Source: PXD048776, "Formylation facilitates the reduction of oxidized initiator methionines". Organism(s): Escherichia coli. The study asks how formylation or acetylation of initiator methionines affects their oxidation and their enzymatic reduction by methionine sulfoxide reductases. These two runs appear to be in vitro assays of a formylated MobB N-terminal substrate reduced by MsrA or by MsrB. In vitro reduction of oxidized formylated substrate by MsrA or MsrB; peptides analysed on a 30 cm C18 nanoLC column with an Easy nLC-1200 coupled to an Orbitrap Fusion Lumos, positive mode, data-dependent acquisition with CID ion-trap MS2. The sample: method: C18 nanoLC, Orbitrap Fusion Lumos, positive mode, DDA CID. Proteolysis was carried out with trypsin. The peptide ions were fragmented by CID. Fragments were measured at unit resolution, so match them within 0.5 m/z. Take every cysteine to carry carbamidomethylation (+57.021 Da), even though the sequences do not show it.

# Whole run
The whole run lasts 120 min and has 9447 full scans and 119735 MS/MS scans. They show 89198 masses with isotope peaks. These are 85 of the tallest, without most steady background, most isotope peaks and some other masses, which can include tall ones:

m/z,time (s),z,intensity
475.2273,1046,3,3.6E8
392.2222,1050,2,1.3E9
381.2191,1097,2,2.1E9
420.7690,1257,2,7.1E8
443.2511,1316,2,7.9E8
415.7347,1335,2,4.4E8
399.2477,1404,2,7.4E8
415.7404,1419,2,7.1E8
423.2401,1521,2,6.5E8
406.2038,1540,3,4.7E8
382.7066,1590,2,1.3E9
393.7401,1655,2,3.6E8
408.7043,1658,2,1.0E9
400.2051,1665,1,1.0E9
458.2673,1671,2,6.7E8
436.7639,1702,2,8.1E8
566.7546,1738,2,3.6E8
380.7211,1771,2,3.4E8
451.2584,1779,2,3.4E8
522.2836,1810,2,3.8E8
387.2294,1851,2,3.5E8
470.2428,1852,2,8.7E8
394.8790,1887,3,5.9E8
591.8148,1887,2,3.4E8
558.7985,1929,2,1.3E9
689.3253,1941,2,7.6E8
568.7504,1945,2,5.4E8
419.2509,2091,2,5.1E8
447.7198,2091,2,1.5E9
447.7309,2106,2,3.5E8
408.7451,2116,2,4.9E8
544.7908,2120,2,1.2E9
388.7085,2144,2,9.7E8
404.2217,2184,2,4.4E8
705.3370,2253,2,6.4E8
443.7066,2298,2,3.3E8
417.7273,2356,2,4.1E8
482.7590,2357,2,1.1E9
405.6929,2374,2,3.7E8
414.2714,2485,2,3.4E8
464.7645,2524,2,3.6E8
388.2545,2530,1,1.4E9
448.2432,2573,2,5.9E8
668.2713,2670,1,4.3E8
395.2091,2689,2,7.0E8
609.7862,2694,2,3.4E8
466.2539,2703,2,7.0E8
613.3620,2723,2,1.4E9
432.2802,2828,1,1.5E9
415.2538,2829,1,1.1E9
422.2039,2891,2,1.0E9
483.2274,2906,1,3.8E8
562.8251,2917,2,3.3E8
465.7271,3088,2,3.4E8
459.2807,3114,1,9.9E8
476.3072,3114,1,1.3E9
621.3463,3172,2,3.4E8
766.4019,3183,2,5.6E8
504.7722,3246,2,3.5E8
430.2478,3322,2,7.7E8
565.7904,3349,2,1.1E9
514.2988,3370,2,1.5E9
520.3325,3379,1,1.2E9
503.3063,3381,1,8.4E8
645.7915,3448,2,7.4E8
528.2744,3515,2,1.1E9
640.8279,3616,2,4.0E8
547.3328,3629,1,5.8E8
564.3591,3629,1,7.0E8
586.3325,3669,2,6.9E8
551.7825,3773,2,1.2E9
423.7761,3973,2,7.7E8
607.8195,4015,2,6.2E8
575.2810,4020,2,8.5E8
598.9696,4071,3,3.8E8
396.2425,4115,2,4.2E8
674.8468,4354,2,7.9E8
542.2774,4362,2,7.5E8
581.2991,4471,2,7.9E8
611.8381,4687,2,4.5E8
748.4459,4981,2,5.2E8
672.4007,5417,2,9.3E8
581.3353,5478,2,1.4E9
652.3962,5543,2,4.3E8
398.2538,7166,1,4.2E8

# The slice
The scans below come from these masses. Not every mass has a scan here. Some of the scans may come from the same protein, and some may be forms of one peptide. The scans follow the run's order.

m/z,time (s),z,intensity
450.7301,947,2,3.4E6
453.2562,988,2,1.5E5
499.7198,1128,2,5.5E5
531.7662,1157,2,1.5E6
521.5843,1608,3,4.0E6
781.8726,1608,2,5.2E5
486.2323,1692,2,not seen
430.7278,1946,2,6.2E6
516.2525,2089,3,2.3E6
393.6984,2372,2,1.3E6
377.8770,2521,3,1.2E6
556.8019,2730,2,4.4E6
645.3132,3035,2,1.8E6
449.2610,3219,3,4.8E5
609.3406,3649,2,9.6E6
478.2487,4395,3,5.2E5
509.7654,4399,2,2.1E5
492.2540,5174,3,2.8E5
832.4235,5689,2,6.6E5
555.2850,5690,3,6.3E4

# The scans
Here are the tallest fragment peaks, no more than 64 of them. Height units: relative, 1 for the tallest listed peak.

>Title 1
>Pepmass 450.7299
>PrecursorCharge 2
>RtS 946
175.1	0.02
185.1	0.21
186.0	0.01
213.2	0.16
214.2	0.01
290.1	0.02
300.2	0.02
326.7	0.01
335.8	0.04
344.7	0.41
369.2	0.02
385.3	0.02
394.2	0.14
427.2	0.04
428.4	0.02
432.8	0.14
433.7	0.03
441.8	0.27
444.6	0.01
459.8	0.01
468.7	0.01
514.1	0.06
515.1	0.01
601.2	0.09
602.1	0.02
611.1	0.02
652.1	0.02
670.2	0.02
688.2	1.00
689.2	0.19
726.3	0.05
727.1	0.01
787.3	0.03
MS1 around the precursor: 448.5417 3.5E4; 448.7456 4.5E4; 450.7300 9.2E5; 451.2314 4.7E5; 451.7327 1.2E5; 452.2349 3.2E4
Best candidate: IVSSSHDR
Certainty: firm
Protein: Modulator of FtsH protease YccA (yccA, P0AAC6)
Interpreted peaks:
  175.1 y1
  185.1 a2
  213.2 b2
  290.1 y2
  300.2 b3
  335.8 y6-18^2
  344.7 y6^2
  394.2 y7^2
  427.2 y3
  441.8 precursor-18^2
  514.1 y4
  515.1 y4+i
  601.2 y5
  602.1 y5+i
  688.2 y6
  689.2 y6+i
  726.3 b7
  727.1 b7+i
  787.3 y7

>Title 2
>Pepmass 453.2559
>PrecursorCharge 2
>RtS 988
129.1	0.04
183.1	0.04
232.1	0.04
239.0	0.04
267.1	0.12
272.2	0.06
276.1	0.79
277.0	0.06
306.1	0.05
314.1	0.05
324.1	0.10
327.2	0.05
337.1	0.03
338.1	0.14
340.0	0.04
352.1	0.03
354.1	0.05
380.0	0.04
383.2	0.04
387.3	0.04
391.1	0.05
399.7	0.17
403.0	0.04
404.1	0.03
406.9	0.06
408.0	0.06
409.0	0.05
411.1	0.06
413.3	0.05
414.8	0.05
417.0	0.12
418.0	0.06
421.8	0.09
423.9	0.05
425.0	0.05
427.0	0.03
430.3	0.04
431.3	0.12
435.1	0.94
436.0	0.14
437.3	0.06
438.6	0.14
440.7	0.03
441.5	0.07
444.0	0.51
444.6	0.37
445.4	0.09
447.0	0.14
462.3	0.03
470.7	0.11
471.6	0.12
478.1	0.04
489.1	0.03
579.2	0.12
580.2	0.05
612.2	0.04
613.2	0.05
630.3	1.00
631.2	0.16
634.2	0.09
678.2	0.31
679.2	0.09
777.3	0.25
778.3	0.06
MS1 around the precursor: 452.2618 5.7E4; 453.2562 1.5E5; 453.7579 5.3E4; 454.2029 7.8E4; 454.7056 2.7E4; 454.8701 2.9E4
Best candidate: KVVTSDTR
Certainty: firm
Protein: Ribosomal RNA large subunit methyltransferase G (rlmG, P42596)
Interpreted peaks:
  276.1 y2
  327.2 b3
  391.1 y3
  411.1 b4-17
  444.0 precursor-18^2
  478.1 y4
  579.2 y5
  580.2 y5+i
  612.2 b6-18
  613.2 b6-17
  630.3 b6
  631.2 b6+i
  678.2 y6
  679.2 y6+i
  777.3 y7
  778.3 y7+i

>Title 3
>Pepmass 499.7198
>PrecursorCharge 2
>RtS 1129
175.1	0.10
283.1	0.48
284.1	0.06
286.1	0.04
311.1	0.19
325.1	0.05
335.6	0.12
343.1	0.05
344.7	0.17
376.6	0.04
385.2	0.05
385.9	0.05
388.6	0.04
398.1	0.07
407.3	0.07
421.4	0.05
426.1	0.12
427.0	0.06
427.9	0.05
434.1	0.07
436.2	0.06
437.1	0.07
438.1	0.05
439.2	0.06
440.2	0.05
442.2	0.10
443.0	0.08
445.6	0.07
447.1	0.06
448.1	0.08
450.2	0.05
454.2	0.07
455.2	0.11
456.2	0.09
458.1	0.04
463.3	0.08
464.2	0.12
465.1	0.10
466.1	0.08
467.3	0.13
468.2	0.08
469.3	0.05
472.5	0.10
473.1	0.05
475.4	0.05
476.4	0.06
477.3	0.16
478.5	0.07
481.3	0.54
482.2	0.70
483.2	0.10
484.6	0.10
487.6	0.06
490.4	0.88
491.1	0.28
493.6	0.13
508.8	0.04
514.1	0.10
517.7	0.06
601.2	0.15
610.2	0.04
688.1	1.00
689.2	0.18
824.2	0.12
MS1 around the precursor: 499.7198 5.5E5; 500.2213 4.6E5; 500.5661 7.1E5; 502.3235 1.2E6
Best candidate: FYSSSHDR
Certainty: firm
Protein: Adenylate cyclase (cyaA, Q8XAP1)
Interpreted peaks:
  175.1 y1
  283.1 a2
  311.1 b2
  344.7 y6^2
  398.1 b3
  426.1 y7^2
  490.4 precursor-18^2
  514.1 y4
  601.2 y5
  688.1 y6
  689.2 y6+i
  824.2 b7

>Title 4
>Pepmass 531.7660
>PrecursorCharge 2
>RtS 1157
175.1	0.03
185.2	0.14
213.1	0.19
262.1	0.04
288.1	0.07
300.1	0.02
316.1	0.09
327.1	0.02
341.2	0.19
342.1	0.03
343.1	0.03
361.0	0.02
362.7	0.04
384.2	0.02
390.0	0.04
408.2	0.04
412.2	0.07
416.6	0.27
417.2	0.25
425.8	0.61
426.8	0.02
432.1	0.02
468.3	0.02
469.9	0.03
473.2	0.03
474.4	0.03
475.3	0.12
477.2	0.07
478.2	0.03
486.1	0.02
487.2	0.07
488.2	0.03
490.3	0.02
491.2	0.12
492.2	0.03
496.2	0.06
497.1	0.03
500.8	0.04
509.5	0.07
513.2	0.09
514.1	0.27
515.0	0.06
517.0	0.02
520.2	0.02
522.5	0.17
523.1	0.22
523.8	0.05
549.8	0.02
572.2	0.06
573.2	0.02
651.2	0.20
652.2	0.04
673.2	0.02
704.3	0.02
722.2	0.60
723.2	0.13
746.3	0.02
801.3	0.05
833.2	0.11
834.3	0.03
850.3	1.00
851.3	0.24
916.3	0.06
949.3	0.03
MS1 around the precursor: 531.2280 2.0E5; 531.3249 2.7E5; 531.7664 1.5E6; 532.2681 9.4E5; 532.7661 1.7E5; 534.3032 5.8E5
Best candidate: IVQACTQDK
Certainty: firm
Protein: Acid stress chaperone HdeA (hdeA, P0AET0)
Interpreted peaks:
  185.2 a2
  213.1 b2
  262.1 y2
  341.2 b3
  384.2 a4
  390.0 y3
  412.2 b4
  416.6 y7-18^2
  425.8 y7^2
  473.2 y4-18
  475.3 y8^2
  491.2 y4
  492.2 y4+i
  522.5 precursor-18^2
  572.2 b5
  573.2 b5+i
  651.2 y5
  652.2 y5+i
  673.2 b6
  704.3 y6-18
  722.2 y6
  723.2 y6+i
  801.3 b7
  833.2 y7-17
  834.3 y7-17+i
  850.3 y7
  851.3 y7+i
  916.3 b8
  949.3 y8

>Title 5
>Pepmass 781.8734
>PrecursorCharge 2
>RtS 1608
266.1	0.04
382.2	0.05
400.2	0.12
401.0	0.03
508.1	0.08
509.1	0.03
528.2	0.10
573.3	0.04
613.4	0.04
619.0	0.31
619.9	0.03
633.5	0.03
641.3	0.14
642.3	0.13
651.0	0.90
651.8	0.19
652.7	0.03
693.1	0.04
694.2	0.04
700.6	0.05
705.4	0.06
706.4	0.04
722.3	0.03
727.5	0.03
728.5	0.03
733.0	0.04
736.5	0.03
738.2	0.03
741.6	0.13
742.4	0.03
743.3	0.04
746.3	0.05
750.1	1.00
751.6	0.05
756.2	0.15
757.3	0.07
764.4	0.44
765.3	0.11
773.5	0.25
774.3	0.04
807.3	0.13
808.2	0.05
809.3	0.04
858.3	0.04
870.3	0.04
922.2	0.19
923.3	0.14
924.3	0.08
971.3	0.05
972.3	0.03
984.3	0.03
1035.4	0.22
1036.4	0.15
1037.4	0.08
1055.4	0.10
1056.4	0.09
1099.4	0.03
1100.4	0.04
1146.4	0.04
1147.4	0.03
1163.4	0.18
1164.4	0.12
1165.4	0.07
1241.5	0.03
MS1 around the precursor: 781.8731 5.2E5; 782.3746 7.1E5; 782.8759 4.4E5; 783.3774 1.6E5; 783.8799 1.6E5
Best candidate: YVHQLDNNASVM(+15.99)R
Certainty: firm
Protein: Spermidine N(1)-acetyltransferase (speG, P0A952)
Interpreted peaks:
  382.2 b3-18
  400.2 b3
  401.0 b3+i
  508.1 y4
  509.1 y4+i
  528.2 b4
  641.3 b5
  651.0 y11^2
  738.2 b6-18
  756.2 b6
  757.3 b6+i
  807.3 y7
  808.2 y7+i
  870.3 b7
  922.2 y8
  923.3 y8+i
  984.3 b8
  1035.4 y9
  1036.4 y9+i
  1055.4 b9
  1146.4 y10-17
  1147.4 y10-17+i
  1163.4 y10
  1164.4 y10+i
  1241.5 b11

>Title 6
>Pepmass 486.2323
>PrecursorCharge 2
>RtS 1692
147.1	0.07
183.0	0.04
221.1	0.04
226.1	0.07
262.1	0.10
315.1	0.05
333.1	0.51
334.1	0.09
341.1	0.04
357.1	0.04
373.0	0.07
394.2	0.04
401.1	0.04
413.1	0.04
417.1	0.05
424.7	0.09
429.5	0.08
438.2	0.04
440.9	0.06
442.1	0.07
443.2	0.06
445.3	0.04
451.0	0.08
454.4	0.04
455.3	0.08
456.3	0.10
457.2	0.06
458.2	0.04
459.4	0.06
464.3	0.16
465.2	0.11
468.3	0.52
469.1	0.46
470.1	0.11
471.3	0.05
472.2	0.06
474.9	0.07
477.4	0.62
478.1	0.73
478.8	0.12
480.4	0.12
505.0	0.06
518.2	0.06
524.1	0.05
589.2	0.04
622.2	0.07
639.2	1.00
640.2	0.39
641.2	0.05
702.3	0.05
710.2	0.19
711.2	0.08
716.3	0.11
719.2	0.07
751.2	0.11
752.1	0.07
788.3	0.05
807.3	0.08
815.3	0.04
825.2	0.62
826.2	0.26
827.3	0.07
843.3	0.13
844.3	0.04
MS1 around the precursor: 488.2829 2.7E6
Best candidate: RYGFDADK
Certainty: firm
Protein: Mannitol-1-phosphate 5-dehydrogenase (mtlD, P09424)
Interpreted peaks:
  147.1 y1
  262.1 y2
  315.1 y3-18
  333.1 y3
  477.4 precursor-18^2
  478.1 precursor-17^2
  622.2 b5-17
  639.2 b5
  640.2 b5+i
  710.2 b6
  711.2 b6+i
  807.3 b7-18
  815.3 y7
  825.2 b7
  826.2 b7+i

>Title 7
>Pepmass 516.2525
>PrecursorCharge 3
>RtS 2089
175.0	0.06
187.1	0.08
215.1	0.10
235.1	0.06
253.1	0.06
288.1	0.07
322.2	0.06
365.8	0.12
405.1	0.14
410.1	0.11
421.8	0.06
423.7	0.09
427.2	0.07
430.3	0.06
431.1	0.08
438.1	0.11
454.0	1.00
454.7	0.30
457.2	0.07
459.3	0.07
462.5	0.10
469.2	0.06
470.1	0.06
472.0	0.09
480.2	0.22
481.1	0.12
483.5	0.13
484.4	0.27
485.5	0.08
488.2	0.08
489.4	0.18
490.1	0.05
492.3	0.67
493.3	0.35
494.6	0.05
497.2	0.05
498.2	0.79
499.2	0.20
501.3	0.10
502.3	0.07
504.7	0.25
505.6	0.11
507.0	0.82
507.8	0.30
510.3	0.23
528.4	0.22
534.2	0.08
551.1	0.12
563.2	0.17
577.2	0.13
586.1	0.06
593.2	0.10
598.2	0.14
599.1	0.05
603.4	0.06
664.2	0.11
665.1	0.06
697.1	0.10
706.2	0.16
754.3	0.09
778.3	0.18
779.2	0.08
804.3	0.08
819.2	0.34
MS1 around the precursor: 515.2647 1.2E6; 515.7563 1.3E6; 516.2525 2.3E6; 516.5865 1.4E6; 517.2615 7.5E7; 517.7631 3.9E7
Best candidate: YVHQLDNNASVMR
Certainty: firm
Protein: Spermidine N(1)-acetyltransferase (speG, P0A952)
Interpreted peaks:
  175.0 y1
  235.1 a2
  288.1 y2-18
  405.1 y3
  454.0 y8^2
  492.3 y4
  528.4 b9^2 or b4
  563.2 y5

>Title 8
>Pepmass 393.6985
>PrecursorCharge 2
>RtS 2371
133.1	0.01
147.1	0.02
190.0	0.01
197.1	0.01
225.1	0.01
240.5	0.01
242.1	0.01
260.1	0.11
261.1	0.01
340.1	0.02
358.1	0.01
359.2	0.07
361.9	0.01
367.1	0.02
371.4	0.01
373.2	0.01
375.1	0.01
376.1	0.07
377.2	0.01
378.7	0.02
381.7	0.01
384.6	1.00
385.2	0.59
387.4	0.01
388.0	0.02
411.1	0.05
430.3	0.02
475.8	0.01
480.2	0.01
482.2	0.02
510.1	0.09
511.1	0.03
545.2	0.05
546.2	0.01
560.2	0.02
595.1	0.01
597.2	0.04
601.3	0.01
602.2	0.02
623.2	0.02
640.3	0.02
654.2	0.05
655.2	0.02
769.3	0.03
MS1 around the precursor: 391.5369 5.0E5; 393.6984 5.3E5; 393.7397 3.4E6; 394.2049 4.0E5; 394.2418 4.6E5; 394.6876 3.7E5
Best candidate: ALHFGAGN
Certainty: tentative
Protein: Mannitol-1-phosphate 5-dehydrogenase (mtlD, P09424), if the peptide is right
Interpreted peaks:
  384.6 precursor-18^2
  597.2 b6
  654.2 b7
  655.2 b7+i

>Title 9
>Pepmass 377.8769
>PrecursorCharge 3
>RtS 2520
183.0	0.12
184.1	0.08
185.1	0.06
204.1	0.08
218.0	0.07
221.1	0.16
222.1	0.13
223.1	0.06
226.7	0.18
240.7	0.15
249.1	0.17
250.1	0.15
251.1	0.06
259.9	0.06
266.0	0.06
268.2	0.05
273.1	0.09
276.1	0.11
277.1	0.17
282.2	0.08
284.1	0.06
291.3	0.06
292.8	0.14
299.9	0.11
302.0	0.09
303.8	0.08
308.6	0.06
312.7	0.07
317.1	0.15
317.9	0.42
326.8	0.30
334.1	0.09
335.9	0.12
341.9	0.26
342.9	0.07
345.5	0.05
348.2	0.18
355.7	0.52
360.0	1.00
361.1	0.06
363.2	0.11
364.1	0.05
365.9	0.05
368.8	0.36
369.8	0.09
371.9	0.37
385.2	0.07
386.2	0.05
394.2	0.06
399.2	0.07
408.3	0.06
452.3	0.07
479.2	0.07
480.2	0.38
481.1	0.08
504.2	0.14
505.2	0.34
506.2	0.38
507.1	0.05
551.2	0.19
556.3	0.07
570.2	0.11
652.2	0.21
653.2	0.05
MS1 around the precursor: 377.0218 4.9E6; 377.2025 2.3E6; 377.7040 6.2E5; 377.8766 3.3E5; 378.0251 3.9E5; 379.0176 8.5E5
Best candidate: TGHAITAYLGK
Certainty: good
Protein: Mannitol-1-phosphate 5-dehydrogenase (mtlD, P09424)
Interpreted peaks:
  204.1 y2
  240.7 b5^2 or y4^2
  276.1 y5^2
  282.2 b6-18^2
  317.1 y3
  326.8 y6^2 or b7^2
  371.9 precursor-18^3
  408.3 b8^2
  480.2 y4 or b5
  551.2 y5
  652.2 y6 or b7

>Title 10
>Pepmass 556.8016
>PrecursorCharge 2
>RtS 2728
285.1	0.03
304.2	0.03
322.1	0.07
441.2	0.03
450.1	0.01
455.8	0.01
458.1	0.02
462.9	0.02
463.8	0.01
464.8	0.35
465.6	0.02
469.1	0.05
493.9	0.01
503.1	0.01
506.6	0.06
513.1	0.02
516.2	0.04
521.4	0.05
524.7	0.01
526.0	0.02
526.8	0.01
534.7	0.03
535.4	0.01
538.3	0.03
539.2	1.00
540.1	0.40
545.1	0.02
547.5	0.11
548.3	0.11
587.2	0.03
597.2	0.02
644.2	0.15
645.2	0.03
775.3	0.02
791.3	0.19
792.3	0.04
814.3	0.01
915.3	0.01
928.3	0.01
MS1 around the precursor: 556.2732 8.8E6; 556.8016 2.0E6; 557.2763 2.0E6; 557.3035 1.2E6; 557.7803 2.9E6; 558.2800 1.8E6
Best candidate: ALHFGAGNIGR
Certainty: firm
Protein: Mannitol-1-phosphate 5-dehydrogenase (mtlD, P09424)
Interpreted peaks:
  304.2 b3-18
  322.1 b3
  464.8 y9^2
  469.1 b4
  516.2 y5
  521.4 y10^2
  547.5 precursor-18^2
  587.2 y6
  597.2 b6
  644.2 y7
  645.2 y7+i
  791.3 y8
  792.3 y8+i

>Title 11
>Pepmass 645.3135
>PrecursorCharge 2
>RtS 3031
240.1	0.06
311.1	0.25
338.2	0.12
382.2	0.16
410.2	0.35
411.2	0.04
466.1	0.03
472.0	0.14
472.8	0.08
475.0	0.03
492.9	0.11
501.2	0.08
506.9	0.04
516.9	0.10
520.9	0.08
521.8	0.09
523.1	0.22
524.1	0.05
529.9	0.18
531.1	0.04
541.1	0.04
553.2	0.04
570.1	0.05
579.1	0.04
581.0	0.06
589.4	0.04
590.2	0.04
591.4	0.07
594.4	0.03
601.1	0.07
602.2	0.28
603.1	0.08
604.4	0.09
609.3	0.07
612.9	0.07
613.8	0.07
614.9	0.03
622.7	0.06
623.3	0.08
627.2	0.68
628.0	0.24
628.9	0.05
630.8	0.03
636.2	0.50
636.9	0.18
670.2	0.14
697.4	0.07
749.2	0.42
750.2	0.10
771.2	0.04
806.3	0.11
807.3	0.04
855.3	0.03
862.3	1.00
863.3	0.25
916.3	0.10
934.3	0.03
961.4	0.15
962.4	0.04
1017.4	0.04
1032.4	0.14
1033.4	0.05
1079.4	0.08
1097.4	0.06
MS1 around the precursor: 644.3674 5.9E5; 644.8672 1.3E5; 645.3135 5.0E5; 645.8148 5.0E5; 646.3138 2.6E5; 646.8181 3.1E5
Best candidate: EQAVLM(+15.99)TYYR
Certainty: firm
Protein: Glycerol-3-phosphate acyltransferase (plsB, P58130)
Interpreted peaks:
  240.1 b2-18
  311.1 b3-18
  338.2 y2
  410.2 b4-18
  501.2 y3
  516.9 y8^2
  523.1 b5-18
  541.1 b5
  602.2 y4
  603.1 y4+i
  636.2 precursor-18^2
  670.2 b6-18
  749.2 y5
  750.2 y5+i
  771.2 b7-18
  862.3 y6
  863.3 y6+i
  934.3 b8-18
  961.4 y7
  962.4 y7+i
  1032.4 y8
  1033.4 y8+i
  1097.4 b9-18

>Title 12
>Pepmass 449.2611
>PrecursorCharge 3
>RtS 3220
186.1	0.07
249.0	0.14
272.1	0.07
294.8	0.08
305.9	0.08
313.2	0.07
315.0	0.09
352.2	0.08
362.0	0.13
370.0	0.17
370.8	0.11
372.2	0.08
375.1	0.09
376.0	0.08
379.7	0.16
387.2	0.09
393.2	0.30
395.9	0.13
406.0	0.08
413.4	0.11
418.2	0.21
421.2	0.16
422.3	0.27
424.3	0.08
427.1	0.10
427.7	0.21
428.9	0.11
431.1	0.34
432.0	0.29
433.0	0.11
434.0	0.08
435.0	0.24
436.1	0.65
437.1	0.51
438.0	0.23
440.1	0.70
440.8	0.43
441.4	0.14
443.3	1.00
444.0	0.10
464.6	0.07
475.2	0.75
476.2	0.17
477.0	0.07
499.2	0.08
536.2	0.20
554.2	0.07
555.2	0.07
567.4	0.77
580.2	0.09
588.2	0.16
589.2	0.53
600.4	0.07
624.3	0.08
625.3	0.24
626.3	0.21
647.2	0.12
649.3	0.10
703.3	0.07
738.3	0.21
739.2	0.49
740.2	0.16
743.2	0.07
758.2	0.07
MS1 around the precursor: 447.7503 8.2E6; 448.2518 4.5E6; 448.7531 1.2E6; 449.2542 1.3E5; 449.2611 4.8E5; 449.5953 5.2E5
Best candidate: KLGSIGSDLGASIK
Certainty: firm
Protein: Sec-independent protein translocase protein TatA (tatA, P69430)
Interpreted peaks:
  294.8 y6^2
  313.2 b7-18^2
  352.2 y7^2
  379.7 b8^2
  395.9 y8^2
  418.2 y4
  424.3 y9^2
  436.1 b9^2
  443.3 precursor-18^3
  475.2 y5
  476.2 y5+i
  499.2 b5
  588.2 y6
  703.3 y7
  758.2 b8

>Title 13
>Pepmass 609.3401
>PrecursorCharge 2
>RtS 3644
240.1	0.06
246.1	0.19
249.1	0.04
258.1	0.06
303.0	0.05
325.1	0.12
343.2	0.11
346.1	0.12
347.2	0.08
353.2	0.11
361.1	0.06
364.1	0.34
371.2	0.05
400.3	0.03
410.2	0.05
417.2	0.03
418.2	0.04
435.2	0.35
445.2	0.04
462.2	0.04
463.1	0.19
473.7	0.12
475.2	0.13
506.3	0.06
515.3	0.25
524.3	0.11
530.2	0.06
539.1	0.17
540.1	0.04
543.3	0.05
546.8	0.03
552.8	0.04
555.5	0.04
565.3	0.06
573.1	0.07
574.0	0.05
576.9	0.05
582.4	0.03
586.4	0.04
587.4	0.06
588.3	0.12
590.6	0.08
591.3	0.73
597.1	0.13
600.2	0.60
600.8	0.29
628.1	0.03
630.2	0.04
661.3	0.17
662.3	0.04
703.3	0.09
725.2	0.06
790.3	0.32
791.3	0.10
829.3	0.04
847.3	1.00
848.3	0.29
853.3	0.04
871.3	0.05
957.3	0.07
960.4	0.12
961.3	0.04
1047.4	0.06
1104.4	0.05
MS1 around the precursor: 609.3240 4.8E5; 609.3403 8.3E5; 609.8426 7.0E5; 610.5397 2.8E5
Compared with scan 12, the neutral mass is about 128.10 Da lighter. The peaks in common include that scan's y4, y5, y6 and y7. Shifted by that mass: that scan's b5 to 371.2 (b4 here), b8 to 630.2 (b7 here).
Best candidate: LGSIGSDLGASIK
Certainty: firm
Protein: Sec-independent protein translocase protein TatA (tatA, P69430)
Interpreted peaks:
  240.1 b3-18
  258.1 b3
  343.2 a4
  347.2 y3
  353.2 b4-18
  371.2 b4
  410.2 b5-18
  418.2 y4
  475.2 y5
  515.3 b6 or y11-18^2
  524.3 y11^2
  552.8 y12^2
  588.3 y6
  600.2 precursor-18^2
  630.2 b7
  703.3 y7
  725.2 b8-18
  790.3 y8
  791.3 y8+i
  829.3 y9-18
  847.3 y9
  848.3 y9+i
  853.3 b10-18
  871.3 b10
  960.4 y10
  961.3 y10+i
  1047.4 y11
  1104.4 y12

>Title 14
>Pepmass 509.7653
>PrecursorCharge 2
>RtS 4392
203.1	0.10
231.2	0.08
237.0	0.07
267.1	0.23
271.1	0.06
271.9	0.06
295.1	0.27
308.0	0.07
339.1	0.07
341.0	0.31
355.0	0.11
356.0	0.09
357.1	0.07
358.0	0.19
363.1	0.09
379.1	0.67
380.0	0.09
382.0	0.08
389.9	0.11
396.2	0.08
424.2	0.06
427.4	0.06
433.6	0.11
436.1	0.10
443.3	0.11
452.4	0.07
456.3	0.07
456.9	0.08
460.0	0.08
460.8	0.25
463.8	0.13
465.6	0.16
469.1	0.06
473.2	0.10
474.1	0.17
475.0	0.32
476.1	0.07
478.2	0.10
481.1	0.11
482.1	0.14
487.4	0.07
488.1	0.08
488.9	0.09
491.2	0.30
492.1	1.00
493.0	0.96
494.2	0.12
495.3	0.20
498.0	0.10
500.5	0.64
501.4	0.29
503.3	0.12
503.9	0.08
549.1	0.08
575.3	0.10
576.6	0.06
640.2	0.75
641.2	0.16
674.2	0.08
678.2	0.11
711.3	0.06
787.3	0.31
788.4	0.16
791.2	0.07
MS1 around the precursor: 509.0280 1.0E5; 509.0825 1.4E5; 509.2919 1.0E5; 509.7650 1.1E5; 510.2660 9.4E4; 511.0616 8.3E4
Best candidate: NLIEGIAAAM(+15.99)
Certainty: firm
Protein: Mannitol-1-phosphate 5-dehydrogenase (mtlD, P09424)
Interpreted peaks:
  237.0 y2
  308.0 y3
  341.0 b3
  379.1 y4
  380.0 y4+i
  492.1 y5
  500.5 precursor-18^2
  549.1 y6
  640.2 b6
  641.2 b6+i
  678.2 y7
  711.3 b7
  791.2 y8

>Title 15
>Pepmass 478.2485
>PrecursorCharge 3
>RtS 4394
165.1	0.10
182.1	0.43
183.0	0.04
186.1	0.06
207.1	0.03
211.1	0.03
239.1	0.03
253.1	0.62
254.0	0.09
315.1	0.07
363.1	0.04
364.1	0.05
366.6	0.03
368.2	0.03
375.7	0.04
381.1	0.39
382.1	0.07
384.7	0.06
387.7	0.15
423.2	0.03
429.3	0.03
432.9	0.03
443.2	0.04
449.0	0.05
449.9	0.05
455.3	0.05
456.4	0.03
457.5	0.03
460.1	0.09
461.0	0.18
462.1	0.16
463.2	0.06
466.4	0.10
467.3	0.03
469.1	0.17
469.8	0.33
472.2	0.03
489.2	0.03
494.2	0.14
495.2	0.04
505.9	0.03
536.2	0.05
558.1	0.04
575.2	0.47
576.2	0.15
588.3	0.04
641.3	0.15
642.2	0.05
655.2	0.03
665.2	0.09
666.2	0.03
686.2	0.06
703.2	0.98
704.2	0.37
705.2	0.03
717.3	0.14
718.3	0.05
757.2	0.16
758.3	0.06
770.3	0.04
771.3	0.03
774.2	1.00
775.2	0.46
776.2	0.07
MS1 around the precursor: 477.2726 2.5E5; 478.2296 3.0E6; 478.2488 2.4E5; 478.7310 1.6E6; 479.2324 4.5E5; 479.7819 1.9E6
Best candidate: unidentified

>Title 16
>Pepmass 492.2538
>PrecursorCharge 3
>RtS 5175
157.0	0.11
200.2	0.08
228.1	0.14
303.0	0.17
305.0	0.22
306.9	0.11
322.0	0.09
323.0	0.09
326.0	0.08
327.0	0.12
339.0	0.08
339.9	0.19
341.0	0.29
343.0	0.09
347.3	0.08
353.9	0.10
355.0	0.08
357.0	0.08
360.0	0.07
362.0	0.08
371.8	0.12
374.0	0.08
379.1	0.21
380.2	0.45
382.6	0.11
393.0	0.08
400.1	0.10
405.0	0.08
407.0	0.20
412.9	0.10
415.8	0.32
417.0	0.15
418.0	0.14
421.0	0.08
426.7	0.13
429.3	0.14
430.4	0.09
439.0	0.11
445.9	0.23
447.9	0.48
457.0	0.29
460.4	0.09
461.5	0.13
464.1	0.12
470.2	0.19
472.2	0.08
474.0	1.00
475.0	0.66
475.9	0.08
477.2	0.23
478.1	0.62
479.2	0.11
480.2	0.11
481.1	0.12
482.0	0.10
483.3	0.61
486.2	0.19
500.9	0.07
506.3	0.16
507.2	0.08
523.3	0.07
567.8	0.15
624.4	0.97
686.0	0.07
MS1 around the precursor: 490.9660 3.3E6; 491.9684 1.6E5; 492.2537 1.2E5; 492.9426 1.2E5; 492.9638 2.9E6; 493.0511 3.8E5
Best candidate: NLIEGIAAAM(+15.99)H(+15.99)FR
Certainty: fair
Protein: Mannitol-1-phosphate 5-dehydrogenase (mtlD, P09424), if the peptide is right
Interpreted peaks:
  157.0 y1-18
  228.1 b2
  322.0 y2
  341.0 b3
  382.6 y6^2 or b8-18^2
  470.2 b4
  500.9 b10^2
  567.8 y10^2
  624.4 y11^2

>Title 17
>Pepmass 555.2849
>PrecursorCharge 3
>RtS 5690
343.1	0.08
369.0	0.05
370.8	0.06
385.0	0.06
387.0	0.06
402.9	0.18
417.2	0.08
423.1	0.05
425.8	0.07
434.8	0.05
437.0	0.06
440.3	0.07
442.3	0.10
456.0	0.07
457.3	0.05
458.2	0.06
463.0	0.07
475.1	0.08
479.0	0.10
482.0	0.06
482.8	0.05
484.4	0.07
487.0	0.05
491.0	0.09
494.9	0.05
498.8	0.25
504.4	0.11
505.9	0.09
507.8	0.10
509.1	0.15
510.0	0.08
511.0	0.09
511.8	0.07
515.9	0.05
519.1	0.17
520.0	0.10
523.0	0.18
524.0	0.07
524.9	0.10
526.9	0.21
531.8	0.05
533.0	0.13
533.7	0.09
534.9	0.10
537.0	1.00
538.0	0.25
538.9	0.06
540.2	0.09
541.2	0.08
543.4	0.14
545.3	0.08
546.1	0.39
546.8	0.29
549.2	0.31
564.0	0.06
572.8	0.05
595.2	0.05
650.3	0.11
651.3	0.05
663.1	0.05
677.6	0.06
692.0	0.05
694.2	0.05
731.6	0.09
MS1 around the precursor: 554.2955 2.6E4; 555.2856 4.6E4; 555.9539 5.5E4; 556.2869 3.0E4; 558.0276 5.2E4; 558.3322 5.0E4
Best candidate: LAM(+15.99)DYGFTVLNLYK
Certainty: good
Protein: Spermidine N(1)-acetyltransferase (speG, P0A952)
Interpreted peaks:
  507.8 b9^2
  537.0 y4
  538.0 y4+i
  549.2 precursor-18^3
  650.3 y5
  651.3 y5+i

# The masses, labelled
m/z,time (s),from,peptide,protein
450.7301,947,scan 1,IVSSSHDR,yccA
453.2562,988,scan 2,KVVTSDTR,rlmG
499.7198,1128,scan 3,FYSSSHDR,cyaA
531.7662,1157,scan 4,IVQACTQDK,hdeA
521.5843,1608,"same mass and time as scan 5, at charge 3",YVHQLDNNASVM(+15.99)R,speG
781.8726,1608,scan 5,YVHQLDNNASVM(+15.99)R,speG
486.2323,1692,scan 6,RYGFDADK,mtlD
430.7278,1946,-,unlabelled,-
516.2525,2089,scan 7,YVHQLDNNASVMR,speG
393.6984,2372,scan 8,ALHFGAGN (uncertain),"mtlD, if the peptide is right"
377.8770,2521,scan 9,TGHAITAYLGK,mtlD
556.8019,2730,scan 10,ALHFGAGNIGR,mtlD
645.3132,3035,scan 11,EQAVLM(+15.99)TYYR,plsB
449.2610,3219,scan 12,KLGSIGSDLGASIK,tatA
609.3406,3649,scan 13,LGSIGSDLGASIK,tatA
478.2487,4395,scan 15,unlabelled,-
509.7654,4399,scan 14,NLIEGIAAAM(+15.99),mtlD
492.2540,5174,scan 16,NLIEGIAAAM(+15.99)H(+15.99)FR (uncertain),"mtlD, if the peptide is right"
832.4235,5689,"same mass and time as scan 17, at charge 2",LAM(+15.99)DYGFTVLNLYK,speG
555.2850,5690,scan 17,LAM(+15.99)DYGFTVLNLYK,speG

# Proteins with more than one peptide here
- Scans 5, 7 and 17: 2 peptides of Spermidine N(1)-acetyltransferase (speG, P0A952). These scans cover residues 19-31 and 106-119 of its 186 residues.
- Scans 6, 9, 10 and 14: 4 peptides of Mannitol-1-phosphate 5-dehydrogenase (mtlD, P09424). These scans cover residues 3-13, 218-228, 262-269 and 323-332 of its 382 residues. Scans 8 and 16 may belong here too.
- Scans 12 and 13: 2 peptides of Sec-independent protein translocase protein TatA (tatA, P69430). These scans cover residues 24-37 of its 89 residues.